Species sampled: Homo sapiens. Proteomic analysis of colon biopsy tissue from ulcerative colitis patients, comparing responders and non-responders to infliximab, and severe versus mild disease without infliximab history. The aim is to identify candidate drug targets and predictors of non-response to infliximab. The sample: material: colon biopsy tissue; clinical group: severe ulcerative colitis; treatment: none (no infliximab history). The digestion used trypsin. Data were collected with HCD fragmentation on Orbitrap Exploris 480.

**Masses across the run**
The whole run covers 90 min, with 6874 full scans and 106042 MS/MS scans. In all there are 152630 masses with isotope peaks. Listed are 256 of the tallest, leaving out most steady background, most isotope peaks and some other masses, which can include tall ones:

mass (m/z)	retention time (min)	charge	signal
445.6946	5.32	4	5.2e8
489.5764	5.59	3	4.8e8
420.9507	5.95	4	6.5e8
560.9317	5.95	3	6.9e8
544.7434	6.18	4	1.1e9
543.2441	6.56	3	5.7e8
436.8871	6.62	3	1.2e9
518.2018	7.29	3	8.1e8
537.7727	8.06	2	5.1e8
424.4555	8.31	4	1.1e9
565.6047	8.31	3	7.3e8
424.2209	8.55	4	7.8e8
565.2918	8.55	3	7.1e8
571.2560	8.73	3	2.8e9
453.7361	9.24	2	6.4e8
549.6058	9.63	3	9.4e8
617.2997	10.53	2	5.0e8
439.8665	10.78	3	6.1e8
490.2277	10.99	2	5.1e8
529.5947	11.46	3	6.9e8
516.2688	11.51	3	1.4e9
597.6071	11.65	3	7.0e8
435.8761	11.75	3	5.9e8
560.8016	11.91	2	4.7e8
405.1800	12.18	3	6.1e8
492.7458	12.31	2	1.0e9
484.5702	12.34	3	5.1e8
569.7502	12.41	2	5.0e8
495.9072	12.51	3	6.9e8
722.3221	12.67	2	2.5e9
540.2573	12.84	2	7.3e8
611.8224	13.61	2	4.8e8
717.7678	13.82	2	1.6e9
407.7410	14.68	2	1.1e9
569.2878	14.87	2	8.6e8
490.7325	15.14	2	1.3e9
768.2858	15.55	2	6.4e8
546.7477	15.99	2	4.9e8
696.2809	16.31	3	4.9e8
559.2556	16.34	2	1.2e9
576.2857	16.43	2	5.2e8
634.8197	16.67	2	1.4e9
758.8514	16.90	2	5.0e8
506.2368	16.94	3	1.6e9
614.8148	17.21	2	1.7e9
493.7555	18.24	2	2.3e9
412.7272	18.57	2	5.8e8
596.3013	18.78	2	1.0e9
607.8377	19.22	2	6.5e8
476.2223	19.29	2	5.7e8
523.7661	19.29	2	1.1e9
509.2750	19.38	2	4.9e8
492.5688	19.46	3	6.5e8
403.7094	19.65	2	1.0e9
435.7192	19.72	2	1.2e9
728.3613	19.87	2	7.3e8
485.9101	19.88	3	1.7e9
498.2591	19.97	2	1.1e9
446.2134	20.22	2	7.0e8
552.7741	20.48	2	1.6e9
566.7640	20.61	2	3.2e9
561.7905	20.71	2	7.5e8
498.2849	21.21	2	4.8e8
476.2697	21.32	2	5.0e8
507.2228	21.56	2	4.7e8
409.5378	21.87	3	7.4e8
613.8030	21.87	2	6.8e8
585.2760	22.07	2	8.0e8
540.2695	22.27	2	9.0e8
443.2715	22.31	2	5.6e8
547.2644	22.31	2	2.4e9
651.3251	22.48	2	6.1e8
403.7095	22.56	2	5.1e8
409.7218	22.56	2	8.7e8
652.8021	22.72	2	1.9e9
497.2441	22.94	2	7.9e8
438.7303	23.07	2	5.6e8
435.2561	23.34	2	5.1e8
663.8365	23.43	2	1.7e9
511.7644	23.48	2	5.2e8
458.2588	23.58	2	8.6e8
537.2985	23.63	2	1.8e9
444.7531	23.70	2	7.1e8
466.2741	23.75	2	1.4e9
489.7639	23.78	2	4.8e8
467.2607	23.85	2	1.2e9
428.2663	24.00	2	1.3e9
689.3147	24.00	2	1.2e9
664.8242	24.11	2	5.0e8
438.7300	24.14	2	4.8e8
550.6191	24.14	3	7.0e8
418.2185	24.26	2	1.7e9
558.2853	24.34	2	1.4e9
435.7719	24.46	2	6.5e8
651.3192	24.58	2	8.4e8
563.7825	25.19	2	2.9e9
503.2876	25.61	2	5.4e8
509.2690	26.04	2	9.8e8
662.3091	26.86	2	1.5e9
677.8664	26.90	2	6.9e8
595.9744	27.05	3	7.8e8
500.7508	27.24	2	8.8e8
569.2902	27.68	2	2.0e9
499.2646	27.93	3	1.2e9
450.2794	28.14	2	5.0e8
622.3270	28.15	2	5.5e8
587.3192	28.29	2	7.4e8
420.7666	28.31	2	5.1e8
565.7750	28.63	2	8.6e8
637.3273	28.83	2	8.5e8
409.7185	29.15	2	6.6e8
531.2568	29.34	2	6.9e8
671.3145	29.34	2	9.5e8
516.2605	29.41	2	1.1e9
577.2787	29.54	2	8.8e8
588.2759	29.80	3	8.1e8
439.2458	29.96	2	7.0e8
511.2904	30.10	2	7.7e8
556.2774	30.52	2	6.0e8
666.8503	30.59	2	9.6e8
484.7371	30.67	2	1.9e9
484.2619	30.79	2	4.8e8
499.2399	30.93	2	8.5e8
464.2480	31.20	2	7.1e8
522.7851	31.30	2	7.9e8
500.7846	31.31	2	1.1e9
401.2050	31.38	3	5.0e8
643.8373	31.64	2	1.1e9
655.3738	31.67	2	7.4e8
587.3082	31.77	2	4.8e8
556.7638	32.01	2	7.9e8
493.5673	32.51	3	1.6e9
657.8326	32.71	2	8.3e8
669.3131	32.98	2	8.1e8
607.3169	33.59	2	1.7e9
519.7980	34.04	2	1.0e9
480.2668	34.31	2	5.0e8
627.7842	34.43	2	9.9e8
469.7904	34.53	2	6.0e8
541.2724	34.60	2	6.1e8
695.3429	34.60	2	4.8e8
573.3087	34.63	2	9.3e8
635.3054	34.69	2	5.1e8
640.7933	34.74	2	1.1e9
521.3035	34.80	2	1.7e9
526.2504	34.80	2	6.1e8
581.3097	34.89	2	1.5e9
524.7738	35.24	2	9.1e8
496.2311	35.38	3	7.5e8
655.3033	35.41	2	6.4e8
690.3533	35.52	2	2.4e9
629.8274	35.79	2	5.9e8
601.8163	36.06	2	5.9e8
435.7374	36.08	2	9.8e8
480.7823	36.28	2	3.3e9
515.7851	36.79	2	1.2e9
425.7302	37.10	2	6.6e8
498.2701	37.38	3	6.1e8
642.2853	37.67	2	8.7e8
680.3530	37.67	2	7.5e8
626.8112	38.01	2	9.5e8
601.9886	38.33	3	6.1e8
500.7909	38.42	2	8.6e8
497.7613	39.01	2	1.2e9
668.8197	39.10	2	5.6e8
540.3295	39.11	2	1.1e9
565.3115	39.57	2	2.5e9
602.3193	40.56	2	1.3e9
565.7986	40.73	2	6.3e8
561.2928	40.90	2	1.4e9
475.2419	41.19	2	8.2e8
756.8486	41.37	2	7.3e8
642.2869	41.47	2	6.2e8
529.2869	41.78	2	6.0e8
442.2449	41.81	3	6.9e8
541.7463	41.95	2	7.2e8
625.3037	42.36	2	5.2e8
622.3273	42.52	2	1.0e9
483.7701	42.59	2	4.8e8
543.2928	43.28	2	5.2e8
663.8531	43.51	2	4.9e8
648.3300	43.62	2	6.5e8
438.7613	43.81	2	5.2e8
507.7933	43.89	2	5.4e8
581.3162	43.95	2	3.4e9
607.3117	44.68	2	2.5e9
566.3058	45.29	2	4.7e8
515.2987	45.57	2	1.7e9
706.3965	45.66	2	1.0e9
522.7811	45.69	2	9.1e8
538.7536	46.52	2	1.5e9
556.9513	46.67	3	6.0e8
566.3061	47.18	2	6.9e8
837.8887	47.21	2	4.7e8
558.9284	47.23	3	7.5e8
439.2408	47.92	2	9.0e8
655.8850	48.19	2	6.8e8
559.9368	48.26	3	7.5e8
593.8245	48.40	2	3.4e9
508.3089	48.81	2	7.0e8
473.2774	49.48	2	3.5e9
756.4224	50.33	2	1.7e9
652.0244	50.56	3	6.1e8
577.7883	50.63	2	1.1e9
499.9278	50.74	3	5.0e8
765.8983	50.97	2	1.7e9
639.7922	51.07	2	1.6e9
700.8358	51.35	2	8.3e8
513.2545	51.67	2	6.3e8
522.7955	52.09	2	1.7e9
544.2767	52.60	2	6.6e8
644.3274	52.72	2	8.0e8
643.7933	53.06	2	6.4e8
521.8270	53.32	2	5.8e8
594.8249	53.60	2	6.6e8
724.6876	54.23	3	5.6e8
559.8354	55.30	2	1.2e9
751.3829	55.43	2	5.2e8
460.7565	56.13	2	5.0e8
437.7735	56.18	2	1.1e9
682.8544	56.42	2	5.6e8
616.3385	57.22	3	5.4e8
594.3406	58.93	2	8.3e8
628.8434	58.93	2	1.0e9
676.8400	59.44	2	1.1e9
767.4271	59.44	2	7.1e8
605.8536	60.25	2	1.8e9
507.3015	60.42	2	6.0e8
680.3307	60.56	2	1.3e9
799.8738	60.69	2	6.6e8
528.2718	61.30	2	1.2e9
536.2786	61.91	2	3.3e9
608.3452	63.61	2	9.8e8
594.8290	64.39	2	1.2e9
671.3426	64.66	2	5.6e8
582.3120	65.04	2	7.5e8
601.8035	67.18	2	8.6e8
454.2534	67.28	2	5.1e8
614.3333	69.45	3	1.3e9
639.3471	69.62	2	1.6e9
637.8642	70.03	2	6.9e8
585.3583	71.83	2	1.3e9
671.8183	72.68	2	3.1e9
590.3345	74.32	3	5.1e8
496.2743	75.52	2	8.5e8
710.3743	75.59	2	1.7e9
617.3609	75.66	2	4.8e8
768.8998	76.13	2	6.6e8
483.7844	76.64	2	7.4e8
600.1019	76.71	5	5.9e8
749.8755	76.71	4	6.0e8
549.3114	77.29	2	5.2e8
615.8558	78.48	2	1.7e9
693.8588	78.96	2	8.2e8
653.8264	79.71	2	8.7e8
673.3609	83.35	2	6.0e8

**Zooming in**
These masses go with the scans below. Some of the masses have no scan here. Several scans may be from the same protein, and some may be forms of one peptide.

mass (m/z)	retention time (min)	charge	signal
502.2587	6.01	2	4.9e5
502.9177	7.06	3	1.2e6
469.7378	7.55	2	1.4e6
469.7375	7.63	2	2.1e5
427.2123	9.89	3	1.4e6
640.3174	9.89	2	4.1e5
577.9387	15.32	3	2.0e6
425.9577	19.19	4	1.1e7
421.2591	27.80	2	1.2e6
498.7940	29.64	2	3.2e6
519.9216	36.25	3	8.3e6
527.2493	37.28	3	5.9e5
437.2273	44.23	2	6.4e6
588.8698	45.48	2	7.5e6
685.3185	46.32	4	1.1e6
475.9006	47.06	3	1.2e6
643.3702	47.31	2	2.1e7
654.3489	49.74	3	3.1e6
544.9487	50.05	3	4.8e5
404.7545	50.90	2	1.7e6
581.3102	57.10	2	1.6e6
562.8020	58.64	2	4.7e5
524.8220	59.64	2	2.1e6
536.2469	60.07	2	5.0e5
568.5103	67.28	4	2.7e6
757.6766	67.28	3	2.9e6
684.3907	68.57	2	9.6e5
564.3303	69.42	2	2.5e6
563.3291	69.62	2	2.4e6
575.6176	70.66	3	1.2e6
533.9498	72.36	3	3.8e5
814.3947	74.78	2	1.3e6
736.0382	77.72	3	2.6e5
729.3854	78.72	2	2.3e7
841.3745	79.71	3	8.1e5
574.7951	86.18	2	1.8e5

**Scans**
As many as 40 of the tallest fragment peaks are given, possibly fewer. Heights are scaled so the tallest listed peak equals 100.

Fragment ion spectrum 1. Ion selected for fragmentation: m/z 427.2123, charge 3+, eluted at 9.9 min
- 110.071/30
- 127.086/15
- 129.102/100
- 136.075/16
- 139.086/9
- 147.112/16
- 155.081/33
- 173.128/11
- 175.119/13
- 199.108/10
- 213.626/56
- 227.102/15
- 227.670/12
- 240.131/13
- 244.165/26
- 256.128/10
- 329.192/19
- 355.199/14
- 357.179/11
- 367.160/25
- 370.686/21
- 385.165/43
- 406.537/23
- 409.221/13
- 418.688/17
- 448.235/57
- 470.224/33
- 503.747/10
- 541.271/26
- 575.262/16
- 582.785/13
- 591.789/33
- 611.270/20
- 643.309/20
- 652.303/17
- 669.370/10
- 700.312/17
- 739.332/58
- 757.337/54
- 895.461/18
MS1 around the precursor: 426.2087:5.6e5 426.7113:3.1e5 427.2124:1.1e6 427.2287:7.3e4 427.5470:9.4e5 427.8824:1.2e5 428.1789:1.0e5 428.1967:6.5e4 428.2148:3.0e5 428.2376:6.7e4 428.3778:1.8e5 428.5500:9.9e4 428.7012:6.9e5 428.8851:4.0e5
Assignments:
y8^2+	448.235
y4^2+	213.626
PEKD internal	470.224
y11^2+	591.789
b2	155.081
y5	541.271
b4-H2O	367.160
b6	611.270
y3	329.192
y8	895.461
b8-H2O^2+	418.688
EP internal	227.102
a2	127.086
PEK internal	355.199
y4-NH3	409.221
y1	175.119
y11-H2O^2+	582.785
b3	256.128
y6	669.370
y9-H2O^2+	503.747
EP-CO internal	199.108
ID: PGTEPEKDPGPR, 99%
Source protein: Biogenesis of lysosome-related organelles complex 1 subunit 3 (BLOC1S3, Q6QNY0)

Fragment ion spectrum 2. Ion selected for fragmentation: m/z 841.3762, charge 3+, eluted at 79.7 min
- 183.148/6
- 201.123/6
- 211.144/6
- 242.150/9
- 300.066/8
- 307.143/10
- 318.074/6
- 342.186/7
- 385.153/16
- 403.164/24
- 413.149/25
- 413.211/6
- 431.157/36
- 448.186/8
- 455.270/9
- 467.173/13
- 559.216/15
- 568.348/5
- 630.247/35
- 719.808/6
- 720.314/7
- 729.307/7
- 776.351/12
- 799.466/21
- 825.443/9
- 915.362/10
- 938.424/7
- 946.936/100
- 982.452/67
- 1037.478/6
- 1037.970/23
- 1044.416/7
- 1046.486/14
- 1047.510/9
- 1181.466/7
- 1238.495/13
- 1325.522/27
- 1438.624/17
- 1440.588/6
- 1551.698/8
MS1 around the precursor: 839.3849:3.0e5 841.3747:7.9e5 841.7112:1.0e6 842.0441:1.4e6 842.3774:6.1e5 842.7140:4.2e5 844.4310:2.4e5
Assignments:
b18^2+	946.936
y17^2+	982.452
b4	431.157
b6	630.247
y11	1325.522
b4-H2O	413.149
a4	403.164
y18-NH3^2+	1037.970
y12	1438.624
b5	559.216
y18^2+	1046.486
y10	1238.495
y3	467.173
y13^2+	776.351
y7	915.362
y2	307.143
LQ internal	242.150
PIML internal	455.270
y13	1551.698
b3-H2O	300.066
y5	729.307
PIM internal	342.186
y12^2+ iso1	720.314
y8	1044.416
b18-NH3^2+	938.424
y9	1181.466
PI internal	211.144
y12^2+	719.808
b3	318.074
PI-CO internal	183.148
y18-H2O^2+	1037.478
SL internal	201.123
PIMLL internal	568.348
ID: C(pyrocam)SSLQAPIMLLSGHEGEVYC(cam)C(cam)K, 70% / another sequence or form, 30%
Source protein: U5 small nuclear ribonucleoprotein 40 kDa protein (SNRNP40, Q96DI7), if the peptide is right

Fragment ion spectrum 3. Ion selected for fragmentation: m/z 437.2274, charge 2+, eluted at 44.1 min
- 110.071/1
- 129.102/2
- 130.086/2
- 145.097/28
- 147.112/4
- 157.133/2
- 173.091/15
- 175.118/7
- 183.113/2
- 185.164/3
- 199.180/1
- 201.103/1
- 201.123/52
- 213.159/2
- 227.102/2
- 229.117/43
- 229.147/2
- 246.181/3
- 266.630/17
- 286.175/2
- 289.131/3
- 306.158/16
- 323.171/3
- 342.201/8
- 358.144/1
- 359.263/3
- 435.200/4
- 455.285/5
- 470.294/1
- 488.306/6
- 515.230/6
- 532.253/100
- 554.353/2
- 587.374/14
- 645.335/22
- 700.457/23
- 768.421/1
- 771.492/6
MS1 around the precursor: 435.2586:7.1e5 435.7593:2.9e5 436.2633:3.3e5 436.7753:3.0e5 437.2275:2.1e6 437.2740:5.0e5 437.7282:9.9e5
Assignments:
y4	532.253
a2	201.123
b2	229.117
y5	645.335
y4^2+	266.630
y2	306.158
b3	342.201
y1	175.118
y4-NH3	515.230
y3	435.200
y5^2+	323.171
y2-NH3	289.131
PE internal	227.102
PEM internal	358.144
ID: DLLPEMR, 99%
Source protein: Ribonuclease T2 (RNASET2, O00584)

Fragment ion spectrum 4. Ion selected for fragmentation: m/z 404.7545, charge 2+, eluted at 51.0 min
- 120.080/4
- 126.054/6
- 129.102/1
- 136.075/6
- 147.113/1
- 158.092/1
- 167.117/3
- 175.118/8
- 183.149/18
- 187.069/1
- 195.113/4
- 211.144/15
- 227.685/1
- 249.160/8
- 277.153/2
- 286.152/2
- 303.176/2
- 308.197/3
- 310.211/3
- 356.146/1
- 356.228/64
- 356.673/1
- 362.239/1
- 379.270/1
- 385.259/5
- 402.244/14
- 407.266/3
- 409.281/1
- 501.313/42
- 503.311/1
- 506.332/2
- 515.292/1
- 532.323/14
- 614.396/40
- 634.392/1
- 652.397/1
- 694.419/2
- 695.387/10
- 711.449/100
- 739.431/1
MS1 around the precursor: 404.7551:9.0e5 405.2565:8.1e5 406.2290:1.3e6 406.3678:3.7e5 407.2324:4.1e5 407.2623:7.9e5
Assignments:
y6	711.449
y6^2+	356.228
y4	501.313
y5	614.396
PL-CO internal	183.149
PL internal	211.144
y3	402.244
y1	175.118
b2	195.113
PLV internal	310.211
b3	308.197
b4	407.266
a2	167.117
y2	303.176
y6-NH3	694.419
b5	506.332
y2-NH3	286.152
a4	379.270
b6	634.392
y1-NH3	158.092
PLVV internal	409.281
ID: PPLVVQR, 99%
Source protein: Biogenesis of lysosome-related organelles complex 1 subunit 3 (BLOC1S3, Q6QNY0)

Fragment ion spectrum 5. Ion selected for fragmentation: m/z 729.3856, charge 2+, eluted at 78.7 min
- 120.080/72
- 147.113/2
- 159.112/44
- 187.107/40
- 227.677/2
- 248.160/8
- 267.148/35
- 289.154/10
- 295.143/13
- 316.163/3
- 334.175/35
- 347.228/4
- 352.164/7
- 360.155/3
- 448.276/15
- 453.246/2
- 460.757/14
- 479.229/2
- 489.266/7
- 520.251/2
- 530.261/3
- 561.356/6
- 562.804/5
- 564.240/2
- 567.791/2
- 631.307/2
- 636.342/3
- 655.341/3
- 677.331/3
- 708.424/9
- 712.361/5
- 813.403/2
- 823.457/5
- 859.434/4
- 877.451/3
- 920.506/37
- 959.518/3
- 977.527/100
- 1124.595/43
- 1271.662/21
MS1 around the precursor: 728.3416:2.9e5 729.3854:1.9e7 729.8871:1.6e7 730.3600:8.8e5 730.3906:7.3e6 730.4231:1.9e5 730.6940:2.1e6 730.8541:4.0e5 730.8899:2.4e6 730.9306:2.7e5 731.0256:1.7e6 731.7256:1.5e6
Assignments:
y9	977.527
imm(F)	120.080
a2	159.112
y10	1124.595
b2	187.107
y8	920.506
FF-CO internal	267.148
b3	334.175
y11	1271.662
y4	448.276
y8^2+	460.757
FF internal	295.143
y6	708.424
y2	248.160
y9^2+	489.266
FFG internal	352.164
y5	561.356
y10^2+	562.804
y7	823.457
y3	347.228
y11^2+	636.342
PDF internal	360.155
b3-H2O	316.163
y9-H2O	959.518
y1	147.113
b5-H2O	520.251
ID: SVFFGPDFITVTK, 99%
Source protein: NFU1 iron-sulfur cluster scaffold homolog, mitochondrial (NFU1, Q9UMS0)

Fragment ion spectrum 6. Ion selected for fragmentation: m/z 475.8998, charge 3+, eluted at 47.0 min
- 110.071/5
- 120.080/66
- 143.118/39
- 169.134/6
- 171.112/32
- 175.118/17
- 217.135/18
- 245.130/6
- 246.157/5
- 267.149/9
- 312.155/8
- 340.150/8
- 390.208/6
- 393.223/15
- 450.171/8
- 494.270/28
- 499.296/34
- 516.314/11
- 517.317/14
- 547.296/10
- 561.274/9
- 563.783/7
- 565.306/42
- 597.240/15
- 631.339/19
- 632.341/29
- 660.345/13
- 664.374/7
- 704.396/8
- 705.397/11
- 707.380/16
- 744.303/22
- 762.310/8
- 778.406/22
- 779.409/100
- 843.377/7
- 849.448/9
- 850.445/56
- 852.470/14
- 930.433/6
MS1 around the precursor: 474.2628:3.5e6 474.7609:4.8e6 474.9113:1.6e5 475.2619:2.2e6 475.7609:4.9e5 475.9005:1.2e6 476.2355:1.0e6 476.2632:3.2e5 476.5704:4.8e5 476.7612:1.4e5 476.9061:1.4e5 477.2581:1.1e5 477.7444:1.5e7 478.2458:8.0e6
Assignments:
a2	143.118
b2	171.112
y4	494.270
b7-H2O	744.303
y7	778.406
y1	175.118
b7	762.310
y6	664.374
ID: VAC(cam)YPGNGLGYVR, 75% / another sequence or form, 25%
Source protein: Prolyl hydroxylase EGLN2 (EGLN2, Q96KS0), if the peptide is right

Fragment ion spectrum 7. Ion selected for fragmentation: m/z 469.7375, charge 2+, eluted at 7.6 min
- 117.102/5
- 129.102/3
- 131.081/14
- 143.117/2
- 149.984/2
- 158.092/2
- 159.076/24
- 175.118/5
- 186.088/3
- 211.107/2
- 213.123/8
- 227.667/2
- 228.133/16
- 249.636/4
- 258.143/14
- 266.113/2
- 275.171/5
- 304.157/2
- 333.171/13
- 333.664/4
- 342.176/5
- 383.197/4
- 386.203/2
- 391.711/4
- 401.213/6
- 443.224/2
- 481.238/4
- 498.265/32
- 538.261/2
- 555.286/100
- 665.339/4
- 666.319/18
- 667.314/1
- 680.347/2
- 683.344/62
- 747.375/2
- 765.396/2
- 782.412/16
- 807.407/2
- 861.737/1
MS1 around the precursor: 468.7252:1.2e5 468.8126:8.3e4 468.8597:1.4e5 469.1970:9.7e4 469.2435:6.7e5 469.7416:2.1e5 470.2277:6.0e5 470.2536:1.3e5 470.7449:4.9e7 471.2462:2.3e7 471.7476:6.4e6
Assignments:
y5	555.286
b2	159.076
a2	131.081
y1	175.118
b6	481.238
y5-NH3	538.261
y1-NH3	158.092
ID: ASGAPPPEGR, 50% / HGLTEPER, 10% / another sequence or form, 40%
Source protein: Taperin (TPRN, Q4KMQ1), if the peptide is right

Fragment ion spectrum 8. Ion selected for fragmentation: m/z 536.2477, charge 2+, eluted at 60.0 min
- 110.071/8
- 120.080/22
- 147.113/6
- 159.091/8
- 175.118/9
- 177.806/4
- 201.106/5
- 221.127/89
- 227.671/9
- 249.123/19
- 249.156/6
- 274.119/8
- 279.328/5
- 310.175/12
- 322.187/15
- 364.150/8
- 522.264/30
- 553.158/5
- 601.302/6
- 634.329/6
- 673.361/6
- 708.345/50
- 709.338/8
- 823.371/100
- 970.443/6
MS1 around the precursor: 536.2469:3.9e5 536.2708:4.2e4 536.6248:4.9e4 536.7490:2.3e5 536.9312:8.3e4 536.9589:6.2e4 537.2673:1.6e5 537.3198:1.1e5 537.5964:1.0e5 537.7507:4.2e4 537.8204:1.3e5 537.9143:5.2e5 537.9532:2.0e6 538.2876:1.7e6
Assignments:
y6	823.371
a2	221.127
y5	708.345
y4	522.264
imm(F)	120.080
b2	249.123
y2	322.187
y1	175.118
b3	364.150
imm(W)	159.091
y7	970.443
ID: TFDWAEFR, 99%
Source protein: Myosin phosphatase Rho-interacting protein (MPRIP, Q6WCQ1)

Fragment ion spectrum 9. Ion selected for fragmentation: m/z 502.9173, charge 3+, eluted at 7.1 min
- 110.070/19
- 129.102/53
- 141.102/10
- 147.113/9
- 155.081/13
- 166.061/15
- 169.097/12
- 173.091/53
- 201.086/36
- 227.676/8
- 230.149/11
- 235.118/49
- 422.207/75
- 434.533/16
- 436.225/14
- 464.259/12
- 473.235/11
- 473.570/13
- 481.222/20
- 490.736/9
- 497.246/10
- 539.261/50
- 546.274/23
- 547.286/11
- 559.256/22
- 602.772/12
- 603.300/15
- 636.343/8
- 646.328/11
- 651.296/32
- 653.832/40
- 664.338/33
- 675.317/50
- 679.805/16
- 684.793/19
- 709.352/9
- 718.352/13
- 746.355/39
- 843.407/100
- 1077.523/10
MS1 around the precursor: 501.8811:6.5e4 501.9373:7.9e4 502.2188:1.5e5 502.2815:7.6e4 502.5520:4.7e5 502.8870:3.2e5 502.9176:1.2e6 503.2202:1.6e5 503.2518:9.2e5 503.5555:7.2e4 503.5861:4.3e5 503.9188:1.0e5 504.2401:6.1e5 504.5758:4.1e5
Assignments:
y7	843.407
y7^2+	422.207
a2	173.091
y5	675.317
y9^2+	539.261
PH internal	235.118
y11^2+	653.832
y6	746.355
b2	201.086
b6	664.338
y4	546.274
imm(H)	110.070
y11^3+	436.225
y12^2+	718.352
TKPH internal	464.259
PA internal	169.097
b6-H2O	646.328
TK internal	230.149
y9	1077.523
PA-CO internal	141.102
precursor-NH3^3+	497.246
y12-H2O^2+	709.352
y8^2+	490.736
a6	636.343
ID: AETKPHPAEGQWR, 99%
Source protein: Tapasin-related protein (TAPBPL, Q9BX59)

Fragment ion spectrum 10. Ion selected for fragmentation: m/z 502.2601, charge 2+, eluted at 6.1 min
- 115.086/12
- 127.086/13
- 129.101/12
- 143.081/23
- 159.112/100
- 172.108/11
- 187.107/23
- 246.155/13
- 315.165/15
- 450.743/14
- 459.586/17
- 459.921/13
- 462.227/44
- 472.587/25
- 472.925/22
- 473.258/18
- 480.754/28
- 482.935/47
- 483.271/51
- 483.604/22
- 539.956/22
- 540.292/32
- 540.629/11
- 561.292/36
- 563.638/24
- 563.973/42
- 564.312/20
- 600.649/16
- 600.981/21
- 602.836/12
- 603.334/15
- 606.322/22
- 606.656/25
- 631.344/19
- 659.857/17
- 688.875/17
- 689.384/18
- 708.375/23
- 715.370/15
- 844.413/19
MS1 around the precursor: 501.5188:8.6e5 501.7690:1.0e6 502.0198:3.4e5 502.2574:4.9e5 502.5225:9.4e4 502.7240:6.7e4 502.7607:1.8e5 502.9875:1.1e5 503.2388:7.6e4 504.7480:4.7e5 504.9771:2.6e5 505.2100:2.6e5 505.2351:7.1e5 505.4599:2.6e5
Assignments:
y4	462.227
y5	561.292
b2	143.081
y7-NH3	844.413
y6-NH3	715.370
b6^2+	315.165
y2	246.155
a2	115.086
ID: AAEK(carb)VSEAR, 80% / another sequence or form, 20%
Source protein: V-type proton ATPase subunit G 1 (ATP6V1G1, O75348), if the peptide is right

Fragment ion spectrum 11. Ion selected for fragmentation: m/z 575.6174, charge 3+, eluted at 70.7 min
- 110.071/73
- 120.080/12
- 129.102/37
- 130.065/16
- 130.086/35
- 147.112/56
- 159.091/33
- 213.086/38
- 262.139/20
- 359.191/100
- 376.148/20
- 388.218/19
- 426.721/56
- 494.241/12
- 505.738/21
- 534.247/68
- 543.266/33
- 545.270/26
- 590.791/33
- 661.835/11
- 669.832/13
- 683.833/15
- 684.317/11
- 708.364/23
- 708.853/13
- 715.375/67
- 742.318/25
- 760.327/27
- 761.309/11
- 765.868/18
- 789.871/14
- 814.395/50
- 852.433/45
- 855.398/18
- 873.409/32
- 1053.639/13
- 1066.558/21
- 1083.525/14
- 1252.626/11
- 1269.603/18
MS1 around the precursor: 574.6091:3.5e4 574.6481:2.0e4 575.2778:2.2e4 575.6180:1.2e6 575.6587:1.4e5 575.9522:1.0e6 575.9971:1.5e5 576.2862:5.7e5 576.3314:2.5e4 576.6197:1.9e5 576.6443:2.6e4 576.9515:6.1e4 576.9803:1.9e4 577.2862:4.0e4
Assignments:
y3	359.191
imm(H)	110.071
b9^2+	534.247
y6	715.375
y7^2+	426.721
y1	147.112
y13^2+	814.395
y7	852.433
PD internal	213.086
y1-H2O	129.102
y1-NH3	130.086
imm(W)	159.091
y13^3+	543.266
b10^2+	590.791
b7	873.409
b6	760.327
y4	545.270
b6-H2O	742.318
y9	1066.558
b8^2+	505.738
PDY internal	376.148
y2	262.139
b7-H2O	855.398
y12^2+	765.868
b11^2+	683.833
b13^2+	789.871
ID: PPDYWTIHGLWPDK, 99%
Source protein: Ribonuclease T2 (RNASET2, O00584)

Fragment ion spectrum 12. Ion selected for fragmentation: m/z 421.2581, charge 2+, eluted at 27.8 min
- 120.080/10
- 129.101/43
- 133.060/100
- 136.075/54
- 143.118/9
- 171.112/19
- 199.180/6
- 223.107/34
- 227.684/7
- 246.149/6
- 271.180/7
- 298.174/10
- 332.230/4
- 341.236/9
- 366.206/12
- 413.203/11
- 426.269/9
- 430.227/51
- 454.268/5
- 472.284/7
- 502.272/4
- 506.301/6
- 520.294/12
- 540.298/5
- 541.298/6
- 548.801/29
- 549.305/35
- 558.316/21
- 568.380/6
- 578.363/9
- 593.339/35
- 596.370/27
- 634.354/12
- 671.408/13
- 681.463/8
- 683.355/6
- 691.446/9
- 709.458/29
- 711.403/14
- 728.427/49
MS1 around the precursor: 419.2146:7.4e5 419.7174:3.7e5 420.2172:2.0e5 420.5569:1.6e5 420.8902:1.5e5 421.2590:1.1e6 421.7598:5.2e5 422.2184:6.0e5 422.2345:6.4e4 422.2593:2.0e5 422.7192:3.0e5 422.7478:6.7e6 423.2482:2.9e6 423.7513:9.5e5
Assignments:
y1	133.060
y4	430.227
y7	728.427
b7	709.458
b6	596.370
b2	171.112
y7-NH3	711.403
y6	671.408
y4-NH3	413.203
PSI internal	298.174
a2	143.118
b7-H2O	691.446
b6-H2O	578.363
IKPS internal	426.269
a7	681.463
y5-NH3	541.298
a6	568.380
ID: LGIKPSIN, 99%
Source protein: Ribonuclease T2 (RNASET2, O00584)

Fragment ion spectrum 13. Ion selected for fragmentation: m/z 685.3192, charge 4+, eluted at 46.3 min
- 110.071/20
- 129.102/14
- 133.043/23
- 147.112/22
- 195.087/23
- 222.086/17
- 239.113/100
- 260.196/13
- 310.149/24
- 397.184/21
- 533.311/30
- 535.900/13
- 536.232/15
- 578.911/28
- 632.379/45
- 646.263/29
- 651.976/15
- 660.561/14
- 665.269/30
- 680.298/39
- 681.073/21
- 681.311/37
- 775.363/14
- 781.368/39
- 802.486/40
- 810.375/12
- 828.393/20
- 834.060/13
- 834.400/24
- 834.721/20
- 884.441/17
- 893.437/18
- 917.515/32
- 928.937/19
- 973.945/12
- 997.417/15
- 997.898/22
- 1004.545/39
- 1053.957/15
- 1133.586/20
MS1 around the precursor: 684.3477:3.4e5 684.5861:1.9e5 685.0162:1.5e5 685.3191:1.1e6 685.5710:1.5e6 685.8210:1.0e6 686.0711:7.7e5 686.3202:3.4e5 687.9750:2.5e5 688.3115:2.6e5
Assignments:
b2	239.113
y5	632.379
y7	802.486
y9	1004.545
y20^3+	781.368
b7	680.298
y8	917.515
b18^3+	665.269
y4	533.311
b17^3+	646.263
b15^3+	578.911
b3	310.149
y22^3+ iso1	834.400
imm(C(cam))	133.043
y1	147.112
precursor-NH3^4+	681.073
b4	397.184
imm(H)	110.071
y10	1133.586
y15^2+	893.437
y15-H2O^2+	884.441
b14^3+ iso1	536.232
b18^2+	997.417
b19^2+	1053.957
b8-H2O	775.363
y1-H2O	129.102
b14^3+	535.900
y22^3+	834.060
y2	260.196
y21^3+	810.375
ID: THASPADLC(cam)HYHSQESDGLVC(cam)LLK, 99%
Source protein: Tyrosine-protein kinase SYK (SYK, P43405)

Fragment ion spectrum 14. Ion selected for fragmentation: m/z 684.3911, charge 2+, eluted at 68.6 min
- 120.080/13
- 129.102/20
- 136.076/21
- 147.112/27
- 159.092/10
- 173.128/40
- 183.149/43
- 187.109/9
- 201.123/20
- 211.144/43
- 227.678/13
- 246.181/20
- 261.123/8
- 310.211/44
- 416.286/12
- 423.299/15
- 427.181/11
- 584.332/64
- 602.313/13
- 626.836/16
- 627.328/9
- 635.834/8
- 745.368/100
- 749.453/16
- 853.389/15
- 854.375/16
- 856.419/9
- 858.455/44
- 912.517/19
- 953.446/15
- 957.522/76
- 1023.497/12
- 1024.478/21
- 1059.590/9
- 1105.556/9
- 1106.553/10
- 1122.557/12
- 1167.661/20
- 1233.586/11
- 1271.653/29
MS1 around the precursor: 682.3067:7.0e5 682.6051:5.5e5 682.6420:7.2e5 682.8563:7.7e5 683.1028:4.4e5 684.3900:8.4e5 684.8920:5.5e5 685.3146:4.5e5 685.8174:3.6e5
Assignments:
y7	745.368
y9	957.522
y11^2+	584.332
PIV internal	310.211
y8	858.455
IP-CO internal	183.149
IP internal	211.144
a2	173.128
y1	147.112
y11	1167.661
y1-H2O	129.102
b2	201.123
VS internal	187.109
ID: SIPIVLPVSAEDK, 90%
Source protein: Bifunctional 3'-phosphoadenosine 5'-phosphosulfate synthase 2 (PAPSS2, O95340)

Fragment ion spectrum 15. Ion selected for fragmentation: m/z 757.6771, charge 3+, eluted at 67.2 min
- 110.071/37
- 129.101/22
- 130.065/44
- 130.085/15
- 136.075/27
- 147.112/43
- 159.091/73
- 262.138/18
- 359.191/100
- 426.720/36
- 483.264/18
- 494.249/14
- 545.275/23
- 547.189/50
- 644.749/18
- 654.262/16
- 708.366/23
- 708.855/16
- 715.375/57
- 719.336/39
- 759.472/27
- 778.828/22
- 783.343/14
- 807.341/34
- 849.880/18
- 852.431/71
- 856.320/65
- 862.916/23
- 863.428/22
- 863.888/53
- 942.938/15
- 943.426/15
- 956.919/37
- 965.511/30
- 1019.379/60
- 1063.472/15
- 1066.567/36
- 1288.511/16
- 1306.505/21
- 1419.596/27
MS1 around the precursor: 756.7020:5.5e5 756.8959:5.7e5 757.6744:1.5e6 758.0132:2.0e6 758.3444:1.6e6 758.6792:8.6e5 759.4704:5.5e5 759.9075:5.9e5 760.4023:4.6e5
Relative to scan 11, this peptide measures about 546.18 Da heavier. Shared peaks include scan 11's y1, y2, y3, y4, y6, y7, y7^2+ and y9. Shifted by that mass, divided by the ion's charge: that scan's b6 to 1306.505 (b10 here), b7 to 1419.596 (b11 here), b8^2+ to 778.828 (b12^2+ here), b9^2+ to 807.341 (b13^2+ here), b10^2+ to 863.888 (b14^2+ here).
Assignments:
y3	359.191
imm(W)	159.091
y7	852.431
b7	856.320
b8	1019.379
y6	715.375
b14^2+	863.888
b4	547.189
y1	147.112
y17^3+	719.336
b15^2+	956.919
imm(H)	110.071
y7^2+	426.720
y9	1066.567
b13^2+	807.341
y8	965.511
b11	1419.596
imm(Y)	136.075
y14^2+	862.916
y11^2+	708.366
y4	545.275
y1-H2O	129.101
b12^2+	778.828
b10	1306.505
y2	262.138
b10-H2O^2+	644.749
y8^2+	483.264
b10-H2O	1288.511
y1-NH3	130.085
HGLW internal	494.249
ID: DC(cam)RDPPDYWTIHGLWPDK, 99%
Source protein: Ribonuclease T2 (RNASET2, O00584)

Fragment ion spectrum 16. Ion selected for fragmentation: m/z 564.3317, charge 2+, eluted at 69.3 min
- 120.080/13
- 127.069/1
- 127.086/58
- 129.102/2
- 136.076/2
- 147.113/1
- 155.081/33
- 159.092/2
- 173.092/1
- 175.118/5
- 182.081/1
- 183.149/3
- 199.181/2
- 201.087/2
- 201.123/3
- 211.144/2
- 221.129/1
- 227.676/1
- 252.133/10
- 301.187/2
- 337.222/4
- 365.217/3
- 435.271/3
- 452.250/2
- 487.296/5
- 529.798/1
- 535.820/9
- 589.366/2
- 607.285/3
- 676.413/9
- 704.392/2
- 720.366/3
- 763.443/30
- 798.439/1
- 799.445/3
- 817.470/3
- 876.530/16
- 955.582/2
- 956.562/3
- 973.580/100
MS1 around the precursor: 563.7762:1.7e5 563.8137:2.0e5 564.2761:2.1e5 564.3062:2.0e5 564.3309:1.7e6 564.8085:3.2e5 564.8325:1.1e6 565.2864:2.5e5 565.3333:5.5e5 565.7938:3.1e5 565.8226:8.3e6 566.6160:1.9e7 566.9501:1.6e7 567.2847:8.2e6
Assignments:
y8	973.580
a2	127.086
b2	155.081
y6	763.443
y7	876.530
imm(F)	120.080
b3	252.133
y5	676.413
y9^2+	535.820
y1	175.118
y8^2+	487.296
a4	337.222
LS internal	201.123
PL-CO internal	183.149
y8-NH3	956.562
b4	365.217
y3	435.271
PL internal	211.144
b5	452.250
ID: GPPLSIQFLR, 99%
Source protein: Uncharacterized protein C9orf152 (C9orf152, Q5JTZ5)

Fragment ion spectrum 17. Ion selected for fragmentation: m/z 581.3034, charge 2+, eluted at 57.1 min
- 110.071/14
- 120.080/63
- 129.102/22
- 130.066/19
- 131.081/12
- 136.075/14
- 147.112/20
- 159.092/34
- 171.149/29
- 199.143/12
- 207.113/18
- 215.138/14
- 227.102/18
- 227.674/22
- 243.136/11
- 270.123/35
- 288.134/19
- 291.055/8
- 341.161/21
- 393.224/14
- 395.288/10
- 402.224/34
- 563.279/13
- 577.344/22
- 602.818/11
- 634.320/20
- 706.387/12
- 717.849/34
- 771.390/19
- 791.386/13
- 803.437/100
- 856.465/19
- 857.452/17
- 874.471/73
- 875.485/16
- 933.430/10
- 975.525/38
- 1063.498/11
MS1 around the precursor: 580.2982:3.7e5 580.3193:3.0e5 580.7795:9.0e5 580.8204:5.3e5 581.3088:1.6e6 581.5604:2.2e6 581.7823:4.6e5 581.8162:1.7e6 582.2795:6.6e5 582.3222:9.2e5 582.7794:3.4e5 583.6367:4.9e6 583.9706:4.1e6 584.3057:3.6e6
Assignments:
y7	803.437
y8	874.471
imm(F)	120.080
y9	975.525
b2-H2O	270.123
y7^2+	402.224
imm(W)	159.092
y5	577.344
b3-H2O	341.161
b2	288.134
y8-H2O	856.465
PE internal	227.102
y8-NH3	857.452
y3	393.224
y6	706.387
ID: WTAPEAIAFR, 99%
Source protein: Ephrin type-B receptor 4 (EPHB4, P54760) (or a close relative)

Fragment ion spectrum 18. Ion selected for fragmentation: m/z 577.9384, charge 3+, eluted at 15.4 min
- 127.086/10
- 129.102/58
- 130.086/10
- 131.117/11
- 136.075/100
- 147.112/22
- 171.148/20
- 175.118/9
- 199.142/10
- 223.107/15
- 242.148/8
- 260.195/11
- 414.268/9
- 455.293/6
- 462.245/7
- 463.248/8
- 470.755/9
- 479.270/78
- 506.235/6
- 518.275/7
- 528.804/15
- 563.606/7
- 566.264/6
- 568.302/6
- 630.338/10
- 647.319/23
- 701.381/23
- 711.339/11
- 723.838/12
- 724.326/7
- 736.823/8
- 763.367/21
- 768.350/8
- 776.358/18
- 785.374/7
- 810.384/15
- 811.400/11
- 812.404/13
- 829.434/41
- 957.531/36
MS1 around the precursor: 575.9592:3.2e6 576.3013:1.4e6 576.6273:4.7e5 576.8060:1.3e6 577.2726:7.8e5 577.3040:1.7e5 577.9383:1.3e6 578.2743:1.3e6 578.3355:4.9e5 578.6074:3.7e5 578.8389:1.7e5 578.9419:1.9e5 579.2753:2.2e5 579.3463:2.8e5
Assignments:
imm(Y)	136.075
y1-H2O	129.102
y5	647.319
y1	147.112
y12^2+	763.367
y6	810.384
y2	260.195
y11-NH3^2+	711.339
y1-NH3	130.086
y4	518.275
ID: (carb)-YSQKEDKYEEEIK, 20% / YSQKEDK(carb)YEEEIK, 15% / another sequence or form, 65%
Source protein: Tropomyosin alpha-3 chain (TPM3, P06753), if the peptide is right

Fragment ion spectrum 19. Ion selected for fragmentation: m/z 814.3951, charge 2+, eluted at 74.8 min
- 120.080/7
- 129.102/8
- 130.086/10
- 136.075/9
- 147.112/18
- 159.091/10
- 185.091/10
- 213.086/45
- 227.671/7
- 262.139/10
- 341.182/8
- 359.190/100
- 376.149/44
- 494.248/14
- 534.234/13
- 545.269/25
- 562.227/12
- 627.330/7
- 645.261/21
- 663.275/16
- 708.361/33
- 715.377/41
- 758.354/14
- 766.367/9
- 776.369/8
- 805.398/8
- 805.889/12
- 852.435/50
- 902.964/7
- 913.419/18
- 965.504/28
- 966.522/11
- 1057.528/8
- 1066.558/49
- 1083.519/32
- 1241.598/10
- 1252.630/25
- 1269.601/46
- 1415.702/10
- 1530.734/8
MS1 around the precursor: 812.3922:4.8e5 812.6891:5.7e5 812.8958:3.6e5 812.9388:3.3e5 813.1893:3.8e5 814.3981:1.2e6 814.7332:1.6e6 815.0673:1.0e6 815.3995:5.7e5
Compared with scan 11, the neutral mass is about 97.05 Da lighter. The peaks in common include scan 11's y1, y2, y3, y4, y6, y7 and y9. Shifted by that mass: scan 11's b6 to 663.275 (b5 here), b7 to 776.369 (b6 here).
Assignments:
y3	359.190
y7	852.435
y9	1066.558
b10	1269.601
b2	213.086
b3	376.149
y6	715.377
y11^2+	708.361
b9	1083.519
y8	965.504
y10	1252.630
y4	545.269
b5-H2O	645.261
y1	147.112
b7	913.419
b5	663.275
b6-H2O	758.354
HGLW internal	494.248
a4	534.234
b4	562.227
precursor-NH3^2+	805.889
a2	185.091
y11	1415.702
imm(W)	159.091
a10	1241.598
y1-NH3	130.086
y2	262.139
imm(Y)	136.075
precursor-H2O^2+	805.398
y3-H2O	341.182
b6	776.369
y1-H2O	129.102
y12	1530.734
ID: PDYWTIHGLWPDK, 99%
Source protein: Ribonuclease T2 (RNASET2, O00584)

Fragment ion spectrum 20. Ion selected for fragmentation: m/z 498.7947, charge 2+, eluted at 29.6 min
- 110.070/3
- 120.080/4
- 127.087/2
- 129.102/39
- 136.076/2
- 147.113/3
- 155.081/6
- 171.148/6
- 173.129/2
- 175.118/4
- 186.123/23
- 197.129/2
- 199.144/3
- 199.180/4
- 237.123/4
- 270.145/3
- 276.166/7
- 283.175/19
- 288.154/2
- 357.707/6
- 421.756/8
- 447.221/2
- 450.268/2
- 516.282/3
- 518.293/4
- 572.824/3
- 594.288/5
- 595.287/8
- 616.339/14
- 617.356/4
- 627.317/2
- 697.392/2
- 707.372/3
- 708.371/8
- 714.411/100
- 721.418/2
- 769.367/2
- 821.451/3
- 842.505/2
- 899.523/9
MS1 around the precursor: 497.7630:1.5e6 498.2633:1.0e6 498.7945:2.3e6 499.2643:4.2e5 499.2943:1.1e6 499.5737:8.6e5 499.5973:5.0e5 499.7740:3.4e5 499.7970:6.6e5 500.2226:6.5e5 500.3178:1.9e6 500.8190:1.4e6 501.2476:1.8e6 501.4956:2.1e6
Assignments:
y6	714.411
GK internal	186.123
b3	283.175
y8	899.523
y7^2+	421.756
y2	276.166
y6^2+	357.707
b2	155.081
y5	617.356
y1	175.118
y4	518.293
y6-NH3	697.392
y7	842.505
b7	721.418
y8^2+	450.268
a2	127.087
PV internal	197.129
ID: PGKPVLETR, 99%
Source protein: NFU1 iron-sulfur cluster scaffold homolog, mitochondrial (NFU1, Q9UMS0)

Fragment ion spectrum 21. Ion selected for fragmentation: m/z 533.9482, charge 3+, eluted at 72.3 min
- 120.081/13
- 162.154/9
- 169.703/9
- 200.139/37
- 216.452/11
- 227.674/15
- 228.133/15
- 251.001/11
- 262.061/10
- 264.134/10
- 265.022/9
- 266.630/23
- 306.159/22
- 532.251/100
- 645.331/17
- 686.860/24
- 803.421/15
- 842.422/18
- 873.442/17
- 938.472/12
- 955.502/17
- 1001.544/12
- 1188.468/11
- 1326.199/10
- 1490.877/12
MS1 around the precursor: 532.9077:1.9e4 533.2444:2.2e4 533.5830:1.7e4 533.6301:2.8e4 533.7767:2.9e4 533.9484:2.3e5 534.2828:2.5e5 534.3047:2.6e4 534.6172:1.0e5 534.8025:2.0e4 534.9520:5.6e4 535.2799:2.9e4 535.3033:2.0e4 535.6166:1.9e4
Compared with scan 3, this peptide measures about 726.38 Da heavier. Recurring here: that scan's y2, y4, y4^2+ and y5. Moved by the same mass: that scan's b2 to 955.502 (b8 here).
Assignments:
y4	532.251
a2	200.139
y11^2+	686.860
y4^2+	266.630
y2	306.159
b7	842.422
b8	955.502
y5	645.331
y7	873.442
b2	228.133
b8-NH3	938.472
y8	1001.544
ID: NLEEIKDLLPEMR, 99%
Source protein: Ribonuclease T2 (RNASET2, O00584)

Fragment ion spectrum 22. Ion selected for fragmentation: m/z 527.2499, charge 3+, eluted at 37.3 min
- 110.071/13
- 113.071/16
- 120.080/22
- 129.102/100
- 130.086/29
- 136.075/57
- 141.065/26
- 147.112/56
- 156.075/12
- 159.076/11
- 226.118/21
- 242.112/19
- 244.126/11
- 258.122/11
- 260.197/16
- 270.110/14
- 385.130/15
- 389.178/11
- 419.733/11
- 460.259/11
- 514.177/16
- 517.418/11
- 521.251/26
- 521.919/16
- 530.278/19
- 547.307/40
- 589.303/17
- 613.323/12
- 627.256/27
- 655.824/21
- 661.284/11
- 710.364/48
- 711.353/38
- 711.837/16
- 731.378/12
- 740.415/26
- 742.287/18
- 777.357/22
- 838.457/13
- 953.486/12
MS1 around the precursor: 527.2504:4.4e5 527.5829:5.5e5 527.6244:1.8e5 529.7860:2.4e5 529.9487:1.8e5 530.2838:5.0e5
Assignments:
y1-H2O	129.102
imm(Y)	136.075
y1	147.112
y6	710.364
y5	547.307
y12^2+	711.353
y1-NH3	130.086
b6	627.256
b2-H2O	141.065
precursor-H2O^3+	521.251
y11^2+	655.824
y5-NH3	530.278
a3	242.112
b7	742.287
y10-H2O^2+	589.303
b5	514.177
y2	260.197
b4	385.130
b3	270.110
y7	838.457
y8	953.486
DK internal	244.126
b2	159.076
y7^2+	419.733
ID: GTE(-h2o)DELDKYSEALK, 40% / GT(-h2o)EDELDKYSEALK, 20% / GTEDE(-h2o)LDKYSEALK, 15% / GTED(-h2o)ELDKYSEALK, 10%
Source protein: Tropomyosin alpha-3 chain (TPM3, P06753) (or a close relative)

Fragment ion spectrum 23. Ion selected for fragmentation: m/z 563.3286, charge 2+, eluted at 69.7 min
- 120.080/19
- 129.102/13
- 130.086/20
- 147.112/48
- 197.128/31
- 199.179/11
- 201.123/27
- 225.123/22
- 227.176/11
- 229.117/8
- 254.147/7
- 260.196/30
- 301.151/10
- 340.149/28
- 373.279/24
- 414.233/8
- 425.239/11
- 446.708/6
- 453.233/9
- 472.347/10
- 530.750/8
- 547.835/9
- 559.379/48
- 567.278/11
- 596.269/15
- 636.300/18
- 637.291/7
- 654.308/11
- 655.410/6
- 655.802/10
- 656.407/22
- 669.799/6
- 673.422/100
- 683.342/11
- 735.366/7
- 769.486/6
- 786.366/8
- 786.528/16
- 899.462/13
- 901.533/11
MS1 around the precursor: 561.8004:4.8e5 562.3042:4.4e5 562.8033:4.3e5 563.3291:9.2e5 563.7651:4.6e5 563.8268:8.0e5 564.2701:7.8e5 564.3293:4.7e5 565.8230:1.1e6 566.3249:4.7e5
Assignments:
y6	673.422
y1	147.112
y5	559.379
a2	197.128
y2	260.196
b3	340.149
LD-CO internal	201.123
y3	373.279
b2	225.123
y1-NH3	130.086
b6-H2O	636.300
y1-H2O	129.102
b6	654.308
a4	425.239
y8	901.533
LL-CO internal	199.179
b5	567.278
LL internal	227.176
NSV internal	301.151
y4	472.347
b4	453.233
LNSV internal	414.233
LD internal	229.117
b7-H2O	735.366
y7-NH3	769.486
y6-H2O	655.410
ID: (pyro)-ELDLNSVLLK, 75% / another sequence or form, 25%
Source protein: Ribonuclease T2 (RNASET2, O00584), if the peptide is right

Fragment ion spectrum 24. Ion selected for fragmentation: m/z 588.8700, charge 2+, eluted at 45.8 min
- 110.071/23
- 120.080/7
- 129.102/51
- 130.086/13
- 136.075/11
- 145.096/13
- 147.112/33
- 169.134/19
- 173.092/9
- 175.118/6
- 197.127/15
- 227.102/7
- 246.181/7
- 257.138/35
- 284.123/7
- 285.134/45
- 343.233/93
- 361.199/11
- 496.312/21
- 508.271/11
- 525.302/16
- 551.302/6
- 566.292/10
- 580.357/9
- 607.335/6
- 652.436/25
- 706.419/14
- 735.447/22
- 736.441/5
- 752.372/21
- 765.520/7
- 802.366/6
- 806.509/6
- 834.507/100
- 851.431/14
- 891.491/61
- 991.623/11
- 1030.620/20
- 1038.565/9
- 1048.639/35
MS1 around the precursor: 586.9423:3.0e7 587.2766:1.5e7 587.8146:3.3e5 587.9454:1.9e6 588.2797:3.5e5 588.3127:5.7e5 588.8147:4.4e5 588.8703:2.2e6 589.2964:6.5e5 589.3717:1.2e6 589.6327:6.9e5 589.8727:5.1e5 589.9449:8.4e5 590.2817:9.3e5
Assignments:
b8	834.507
y3	343.233
y1-H2O	129.102
y10	1048.639
y1	147.112
y6	652.436
y9^2+	496.312
b10	1030.620
VP-CO internal	169.134
b5	525.302
VP internal	197.127
y1-NH3	130.086
b5-NH3	508.271
y9	991.623
precursor-NH3^2+	580.357
PE internal	227.102
y7	765.520
GPE internal	284.123
y2	246.181
a8	806.509
ID: KGPELPLVPVK, 99%
Source protein: U5 small nuclear ribonucleoprotein 40 kDa protein (SNRNP40, Q96DI7)

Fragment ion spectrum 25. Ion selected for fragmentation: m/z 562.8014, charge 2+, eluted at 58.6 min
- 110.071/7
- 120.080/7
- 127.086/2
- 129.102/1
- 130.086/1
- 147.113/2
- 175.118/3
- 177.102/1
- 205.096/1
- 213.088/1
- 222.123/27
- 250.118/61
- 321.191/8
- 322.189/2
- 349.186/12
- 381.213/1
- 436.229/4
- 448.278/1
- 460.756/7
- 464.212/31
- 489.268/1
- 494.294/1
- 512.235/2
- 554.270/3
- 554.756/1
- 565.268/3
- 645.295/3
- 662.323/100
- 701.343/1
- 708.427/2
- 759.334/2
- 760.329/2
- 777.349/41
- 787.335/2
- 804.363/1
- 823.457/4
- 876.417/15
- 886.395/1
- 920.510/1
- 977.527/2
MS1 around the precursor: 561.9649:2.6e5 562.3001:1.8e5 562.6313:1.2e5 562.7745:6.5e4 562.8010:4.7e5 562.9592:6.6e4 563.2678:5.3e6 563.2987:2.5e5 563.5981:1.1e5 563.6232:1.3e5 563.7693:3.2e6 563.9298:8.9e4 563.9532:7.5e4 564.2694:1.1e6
Relative to scan 5, this peptide measures about 333.17 Da lighter. Recurring here: that scan's y1, y4, y6, y7, y8, y8^2+, y9 and y9^2+.
Assignments:
imm(F)	120.080
y8^2+	460.756
y7	823.457
y9	977.527
y6	708.427
y1	147.113
b2	205.096
y8	920.510
y1-H2O	129.102
y1-NH3	130.086
y4	448.278
a2	177.102
y9^2+	489.268
ID: FGPDFITVTK, 90%
Source protein: NFU1 iron-sulfur cluster scaffold homolog, mitochondrial (NFU1, Q9UMS0)

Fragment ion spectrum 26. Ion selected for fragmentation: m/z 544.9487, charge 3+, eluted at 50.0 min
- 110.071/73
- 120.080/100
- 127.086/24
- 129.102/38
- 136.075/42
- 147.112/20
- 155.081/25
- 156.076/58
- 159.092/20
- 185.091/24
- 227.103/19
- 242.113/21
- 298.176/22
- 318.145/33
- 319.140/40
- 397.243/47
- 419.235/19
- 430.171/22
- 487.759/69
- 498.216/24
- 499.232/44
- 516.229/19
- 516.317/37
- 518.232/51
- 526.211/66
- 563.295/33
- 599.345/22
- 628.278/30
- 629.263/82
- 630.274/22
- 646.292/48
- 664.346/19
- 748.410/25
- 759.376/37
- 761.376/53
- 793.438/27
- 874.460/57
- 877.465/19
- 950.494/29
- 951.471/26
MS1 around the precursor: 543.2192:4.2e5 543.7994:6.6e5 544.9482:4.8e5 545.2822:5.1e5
Assignments:
imm(F)	120.080
y5-NH3	629.263
imm(H)	110.071
y1	156.076
b7	874.460
b6	761.376
y4	518.232
y5	646.292
imm(Y)	136.075
y2	319.140
y6	759.376
y3-NH3	430.171
ID: IKDEFQLLQAQYH, 99%
Source protein: TLE family member 5 (TLE5, Q08117)

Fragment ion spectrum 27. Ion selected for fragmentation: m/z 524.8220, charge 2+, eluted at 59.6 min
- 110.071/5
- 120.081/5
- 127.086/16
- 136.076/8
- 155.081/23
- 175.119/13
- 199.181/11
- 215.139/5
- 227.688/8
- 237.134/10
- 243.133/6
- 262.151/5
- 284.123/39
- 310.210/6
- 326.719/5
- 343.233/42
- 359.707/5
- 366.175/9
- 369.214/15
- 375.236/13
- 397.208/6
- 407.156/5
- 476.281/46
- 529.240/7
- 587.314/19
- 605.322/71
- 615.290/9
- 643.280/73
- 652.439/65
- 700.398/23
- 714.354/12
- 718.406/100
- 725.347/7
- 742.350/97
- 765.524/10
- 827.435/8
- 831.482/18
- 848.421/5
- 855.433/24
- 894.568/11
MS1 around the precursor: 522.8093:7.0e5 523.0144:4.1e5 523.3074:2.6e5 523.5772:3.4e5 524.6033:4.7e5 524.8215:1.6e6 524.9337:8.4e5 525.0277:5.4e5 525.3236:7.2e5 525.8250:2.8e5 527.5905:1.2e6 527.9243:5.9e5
Compared with scan 24, the neutral mass is about 128.10 Da lighter. The peaks in common include scan 24's y3, y6 and y7. Moved by the same mass: that scan's b5 to 397.208 (b4 here).
Assignments:
y6	652.439
y3	343.233
b3	284.123
b2	155.081
a2	127.086
a4	369.214
y8	894.568
y7	765.524
b4	397.208
PLV internal	310.210
y6^2+	326.719
ID: GPELPLVPVK, 90%
Source protein: U5 small nuclear ribonucleoprotein 40 kDa protein (SNRNP40, Q96DI7)
Looks chimeric with: VHEYNVLLETLSR (3+, m/z 524.95): y1 175.119, b2 237.134, y2 262.151, b3 366.175, y3 375.236, y4 476.281, b4 529.240, y5 605.322, b5 643.280, y6 718.406, b6 742.350, b7 855.433

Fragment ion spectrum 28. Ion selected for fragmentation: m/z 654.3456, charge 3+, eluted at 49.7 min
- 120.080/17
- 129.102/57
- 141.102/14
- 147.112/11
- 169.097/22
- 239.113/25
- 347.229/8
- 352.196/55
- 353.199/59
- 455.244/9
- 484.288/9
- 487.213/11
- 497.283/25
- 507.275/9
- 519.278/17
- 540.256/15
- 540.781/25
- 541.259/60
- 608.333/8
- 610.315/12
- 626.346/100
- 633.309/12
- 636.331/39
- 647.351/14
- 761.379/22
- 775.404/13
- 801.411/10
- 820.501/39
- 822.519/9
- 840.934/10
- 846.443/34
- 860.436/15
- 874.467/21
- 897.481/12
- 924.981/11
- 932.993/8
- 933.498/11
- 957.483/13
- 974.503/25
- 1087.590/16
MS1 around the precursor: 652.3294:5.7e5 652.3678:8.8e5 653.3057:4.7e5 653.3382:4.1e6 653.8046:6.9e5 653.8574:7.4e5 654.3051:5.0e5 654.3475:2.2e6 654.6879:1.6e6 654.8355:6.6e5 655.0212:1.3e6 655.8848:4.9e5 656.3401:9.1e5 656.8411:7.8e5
Compared with scan 26, this peptide measures about 328.19 Da heavier. Shared peaks include that scan's b6 and b7. Shifted by that mass: that scan's y5 to 974.503 (y8 here), y6 to 1087.590 (y9 here).
Assignments:
y1-H2O	129.102
y7	846.443
y8	974.503
b6	761.379
b7	874.467
imm(F)	120.080
y9	1087.590
y14^2+	860.436
y5	647.351
y8-NH3	957.483
y6	775.404
y1	147.112
y4	484.288
y3	347.229
ID: IKDEFQLLQAQYHSLK, 90%
Source protein: TLE family member 5 (TLE5, Q08117)

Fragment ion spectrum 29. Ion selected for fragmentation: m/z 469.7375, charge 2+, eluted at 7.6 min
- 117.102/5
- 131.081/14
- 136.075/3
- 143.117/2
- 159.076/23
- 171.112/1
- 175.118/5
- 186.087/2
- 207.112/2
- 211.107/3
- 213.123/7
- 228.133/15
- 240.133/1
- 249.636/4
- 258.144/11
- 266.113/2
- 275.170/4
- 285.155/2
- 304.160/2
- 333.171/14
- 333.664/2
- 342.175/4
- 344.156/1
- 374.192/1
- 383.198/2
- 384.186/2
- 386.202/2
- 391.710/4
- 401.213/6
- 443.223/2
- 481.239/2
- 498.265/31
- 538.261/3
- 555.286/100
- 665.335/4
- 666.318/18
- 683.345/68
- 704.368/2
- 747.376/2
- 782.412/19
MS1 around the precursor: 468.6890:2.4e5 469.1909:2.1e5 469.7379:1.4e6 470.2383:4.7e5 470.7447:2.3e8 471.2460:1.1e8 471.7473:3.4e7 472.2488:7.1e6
Assignments:
y5	555.286
b2	159.076
a2	131.081
y1	175.118
y5-NH3	538.261
b6	481.239
b5	384.186
y3-NH3	344.156
ID: ASGAPPPEGR, 50% / HGLTEPER, 10% / another sequence or form, 40%
Source protein: Taperin (TPRN, Q4KMQ1), if the peptide is right

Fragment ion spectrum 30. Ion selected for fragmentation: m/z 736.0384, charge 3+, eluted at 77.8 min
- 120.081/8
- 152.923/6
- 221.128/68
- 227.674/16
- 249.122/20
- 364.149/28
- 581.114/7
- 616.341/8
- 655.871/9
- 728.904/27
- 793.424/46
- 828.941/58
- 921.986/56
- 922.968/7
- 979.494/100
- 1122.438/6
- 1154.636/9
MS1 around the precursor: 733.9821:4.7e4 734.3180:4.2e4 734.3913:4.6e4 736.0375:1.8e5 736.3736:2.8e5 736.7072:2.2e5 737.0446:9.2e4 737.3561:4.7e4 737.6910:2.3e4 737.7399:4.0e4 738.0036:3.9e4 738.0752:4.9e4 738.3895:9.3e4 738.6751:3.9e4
Assignments:
y16^2+	979.494
a2	221.128
y14^2+	828.941
y15^2+	921.986
y13^2+	793.424
b3	364.149
y12^2+	728.904
b2	249.122
y5	616.341
imm(F)	120.081
ID: TFDWAEFRPIQQALAQER, 90%
Source protein: Myosin phosphatase Rho-interacting protein (MPRIP, Q6WCQ1)

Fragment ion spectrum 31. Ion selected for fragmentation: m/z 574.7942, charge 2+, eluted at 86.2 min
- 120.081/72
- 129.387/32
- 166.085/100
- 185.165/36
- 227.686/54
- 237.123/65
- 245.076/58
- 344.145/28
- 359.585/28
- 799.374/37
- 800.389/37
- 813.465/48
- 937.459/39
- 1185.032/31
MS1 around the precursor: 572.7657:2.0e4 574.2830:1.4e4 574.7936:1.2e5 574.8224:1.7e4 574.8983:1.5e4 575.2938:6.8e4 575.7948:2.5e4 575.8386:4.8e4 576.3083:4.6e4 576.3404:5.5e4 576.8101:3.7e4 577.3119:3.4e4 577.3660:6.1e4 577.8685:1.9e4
Assignments:
y1	166.085
imm(F)	120.081
y2	237.123
b2	245.076
b7	799.374
b3	344.145
ID: DEVLDNLLAF, 99%
Source protein: V-type proton ATPase subunit G 1 (ATP6V1G1, O75348)

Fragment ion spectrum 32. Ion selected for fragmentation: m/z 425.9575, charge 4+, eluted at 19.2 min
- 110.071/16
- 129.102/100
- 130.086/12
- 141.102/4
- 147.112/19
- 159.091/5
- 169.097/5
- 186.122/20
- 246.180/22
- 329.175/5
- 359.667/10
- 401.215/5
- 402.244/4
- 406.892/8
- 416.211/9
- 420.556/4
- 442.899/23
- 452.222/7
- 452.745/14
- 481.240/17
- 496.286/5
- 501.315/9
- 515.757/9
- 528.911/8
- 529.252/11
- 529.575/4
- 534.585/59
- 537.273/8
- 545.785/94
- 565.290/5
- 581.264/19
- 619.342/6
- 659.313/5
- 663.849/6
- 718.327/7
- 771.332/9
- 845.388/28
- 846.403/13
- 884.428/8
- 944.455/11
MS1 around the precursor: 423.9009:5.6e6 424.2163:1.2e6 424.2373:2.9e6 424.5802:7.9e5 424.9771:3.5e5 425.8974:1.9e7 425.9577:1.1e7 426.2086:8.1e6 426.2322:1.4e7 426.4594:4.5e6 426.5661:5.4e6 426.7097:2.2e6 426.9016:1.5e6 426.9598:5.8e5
Assignments:
y12^3+	534.585
y10^3+	442.899
y4	581.264
y11^3+	481.240
imm(H)	110.071
y8^2+	529.252
y5^2+	359.667
y6^2+	416.211
y3	452.222
y5	718.327
y10^2+	663.849
IRPE internal	496.286
ID: VC(cam)DIRPEIHENYR, 99%
Source protein: V-type proton ATPase subunit G 1 (ATP6V1G1, O75348)

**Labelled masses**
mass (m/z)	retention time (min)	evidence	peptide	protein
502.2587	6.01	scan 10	AAEK(carb)VSEAR (uncertain)	ATP6V1G1, if the peptide is right
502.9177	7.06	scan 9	AETKPHPAEGQWR	TAPBPL
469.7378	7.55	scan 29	ASGAPPPEGR (uncertain)	TPRN, if the peptide is right
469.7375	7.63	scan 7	ASGAPPPEGR (uncertain)	TPRN, if the peptide is right
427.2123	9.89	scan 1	PGTEPEKDPGPR	BLOC1S3
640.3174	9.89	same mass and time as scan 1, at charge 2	PGTEPEKDPGPR	BLOC1S3
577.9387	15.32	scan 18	(carb)-YSQKEDKYEEEIK (only a guess)	TPM3, if the peptide is right
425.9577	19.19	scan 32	VC(cam)DIRPEIHENYR	ATP6V1G1
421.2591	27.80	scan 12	LGIKPSIN	RNASET2
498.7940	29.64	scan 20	PGKPVLETR	NFU1
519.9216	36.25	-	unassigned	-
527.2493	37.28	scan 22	GTE(-h2o)DELDKYSEALK (site uncertain)	TPM3 (or a close relative)
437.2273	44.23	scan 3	DLLPEMR	RNASET2
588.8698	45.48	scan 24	KGPELPLVPVK	SNRNP40
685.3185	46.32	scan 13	THASPADLC(cam)HYHSQESDGLVC(cam)LLK	SYK
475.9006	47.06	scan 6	VAC(cam)YPGNGLGYVR (uncertain)	EGLN2, if the peptide is right
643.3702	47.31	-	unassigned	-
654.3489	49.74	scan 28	IKDEFQLLQAQYHSLK	TLE5
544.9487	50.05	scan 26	IKDEFQLLQAQYH	TLE5
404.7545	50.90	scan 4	PPLVVQR	BLOC1S3
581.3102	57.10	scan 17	WTAPEAIAFR	EPHB4 (or a close relative)
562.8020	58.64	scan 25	FGPDFITVTK	NFU1
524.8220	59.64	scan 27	GPELPLVPVK	SNRNP40
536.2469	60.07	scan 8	TFDWAEFR	MPRIP
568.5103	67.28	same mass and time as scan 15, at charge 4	DC(cam)RDPPDYWTIHGLWPDK	RNASET2
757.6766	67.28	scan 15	DC(cam)RDPPDYWTIHGLWPDK	RNASET2
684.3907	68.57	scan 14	SIPIVLPVSAEDK	PAPSS2
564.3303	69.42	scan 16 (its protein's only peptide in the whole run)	GPPLSIQFLR	C9orf152 (rests on one peptide)
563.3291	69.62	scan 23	(pyro)-ELDLNSVLLK (uncertain)	RNASET2, if the peptide is right
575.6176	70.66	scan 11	PPDYWTIHGLWPDK	RNASET2
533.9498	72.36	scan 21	NLEEIKDLLPEMR	RNASET2
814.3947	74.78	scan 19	PDYWTIHGLWPDK	RNASET2
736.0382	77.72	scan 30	TFDWAEFRPIQQALAQER	MPRIP
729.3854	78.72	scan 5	SVFFGPDFITVTK	NFU1
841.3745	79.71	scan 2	C(pyrocam)SSLQAPIMLLSGHEGEVYC(cam)C(cam)K (uncertain)	SNRNP40, if the peptide is right
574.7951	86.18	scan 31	DEVLDNLLAF	ATP6V1G1

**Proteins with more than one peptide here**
- Scans 1 and 4: 2 peptides of Biogenesis of lysosome-related organelles complex 1 subunit 3 (BLOC1S3, Q6QNY0). These scans cover residues 81-87 and 190-201 of its 202 residues.
- Scans 3, 11, 12, 15, 19 and 21: 6 peptides of Ribonuclease T2 (RNASET2, O00584). These scans cover residues 54-71, 82-94 and 154-161 of its 256 residues. Scan 23 may belong here too.
- Scans 5, 20 and 25: 3 peptides of NFU1 iron-sulfur cluster scaffold homolog, mitochondrial (NFU1, Q9UMS0). These scans cover residues 76-84 and 111-123 of its 254 residues.
- Scans 8 and 30: 2 peptides of Myosin phosphatase Rho-interacting protein (MPRIP, Q6WCQ1). These scans cover residues 542-559 of its 1025 residues.
- Scans 24 and 27: 2 peptides of U5 small nuclear ribonucleoprotein 40 kDa protein (SNRNP40, Q96DI7). These scans cover residues 8-18 of its 357 residues. Scan 2 may belong here too.
- Scans 26 and 28: 2 peptides of TLE family member 5 (TLE5, Q08117). These scans cover residues 29-44 of its 197 residues.
- Scans 31 and 32: 2 peptides of V-type proton ATPase subunit G 1 (ATP6V1G1, O75348). These scans cover residues 93-115 of its 118 residues. Scan 10 may belong here too.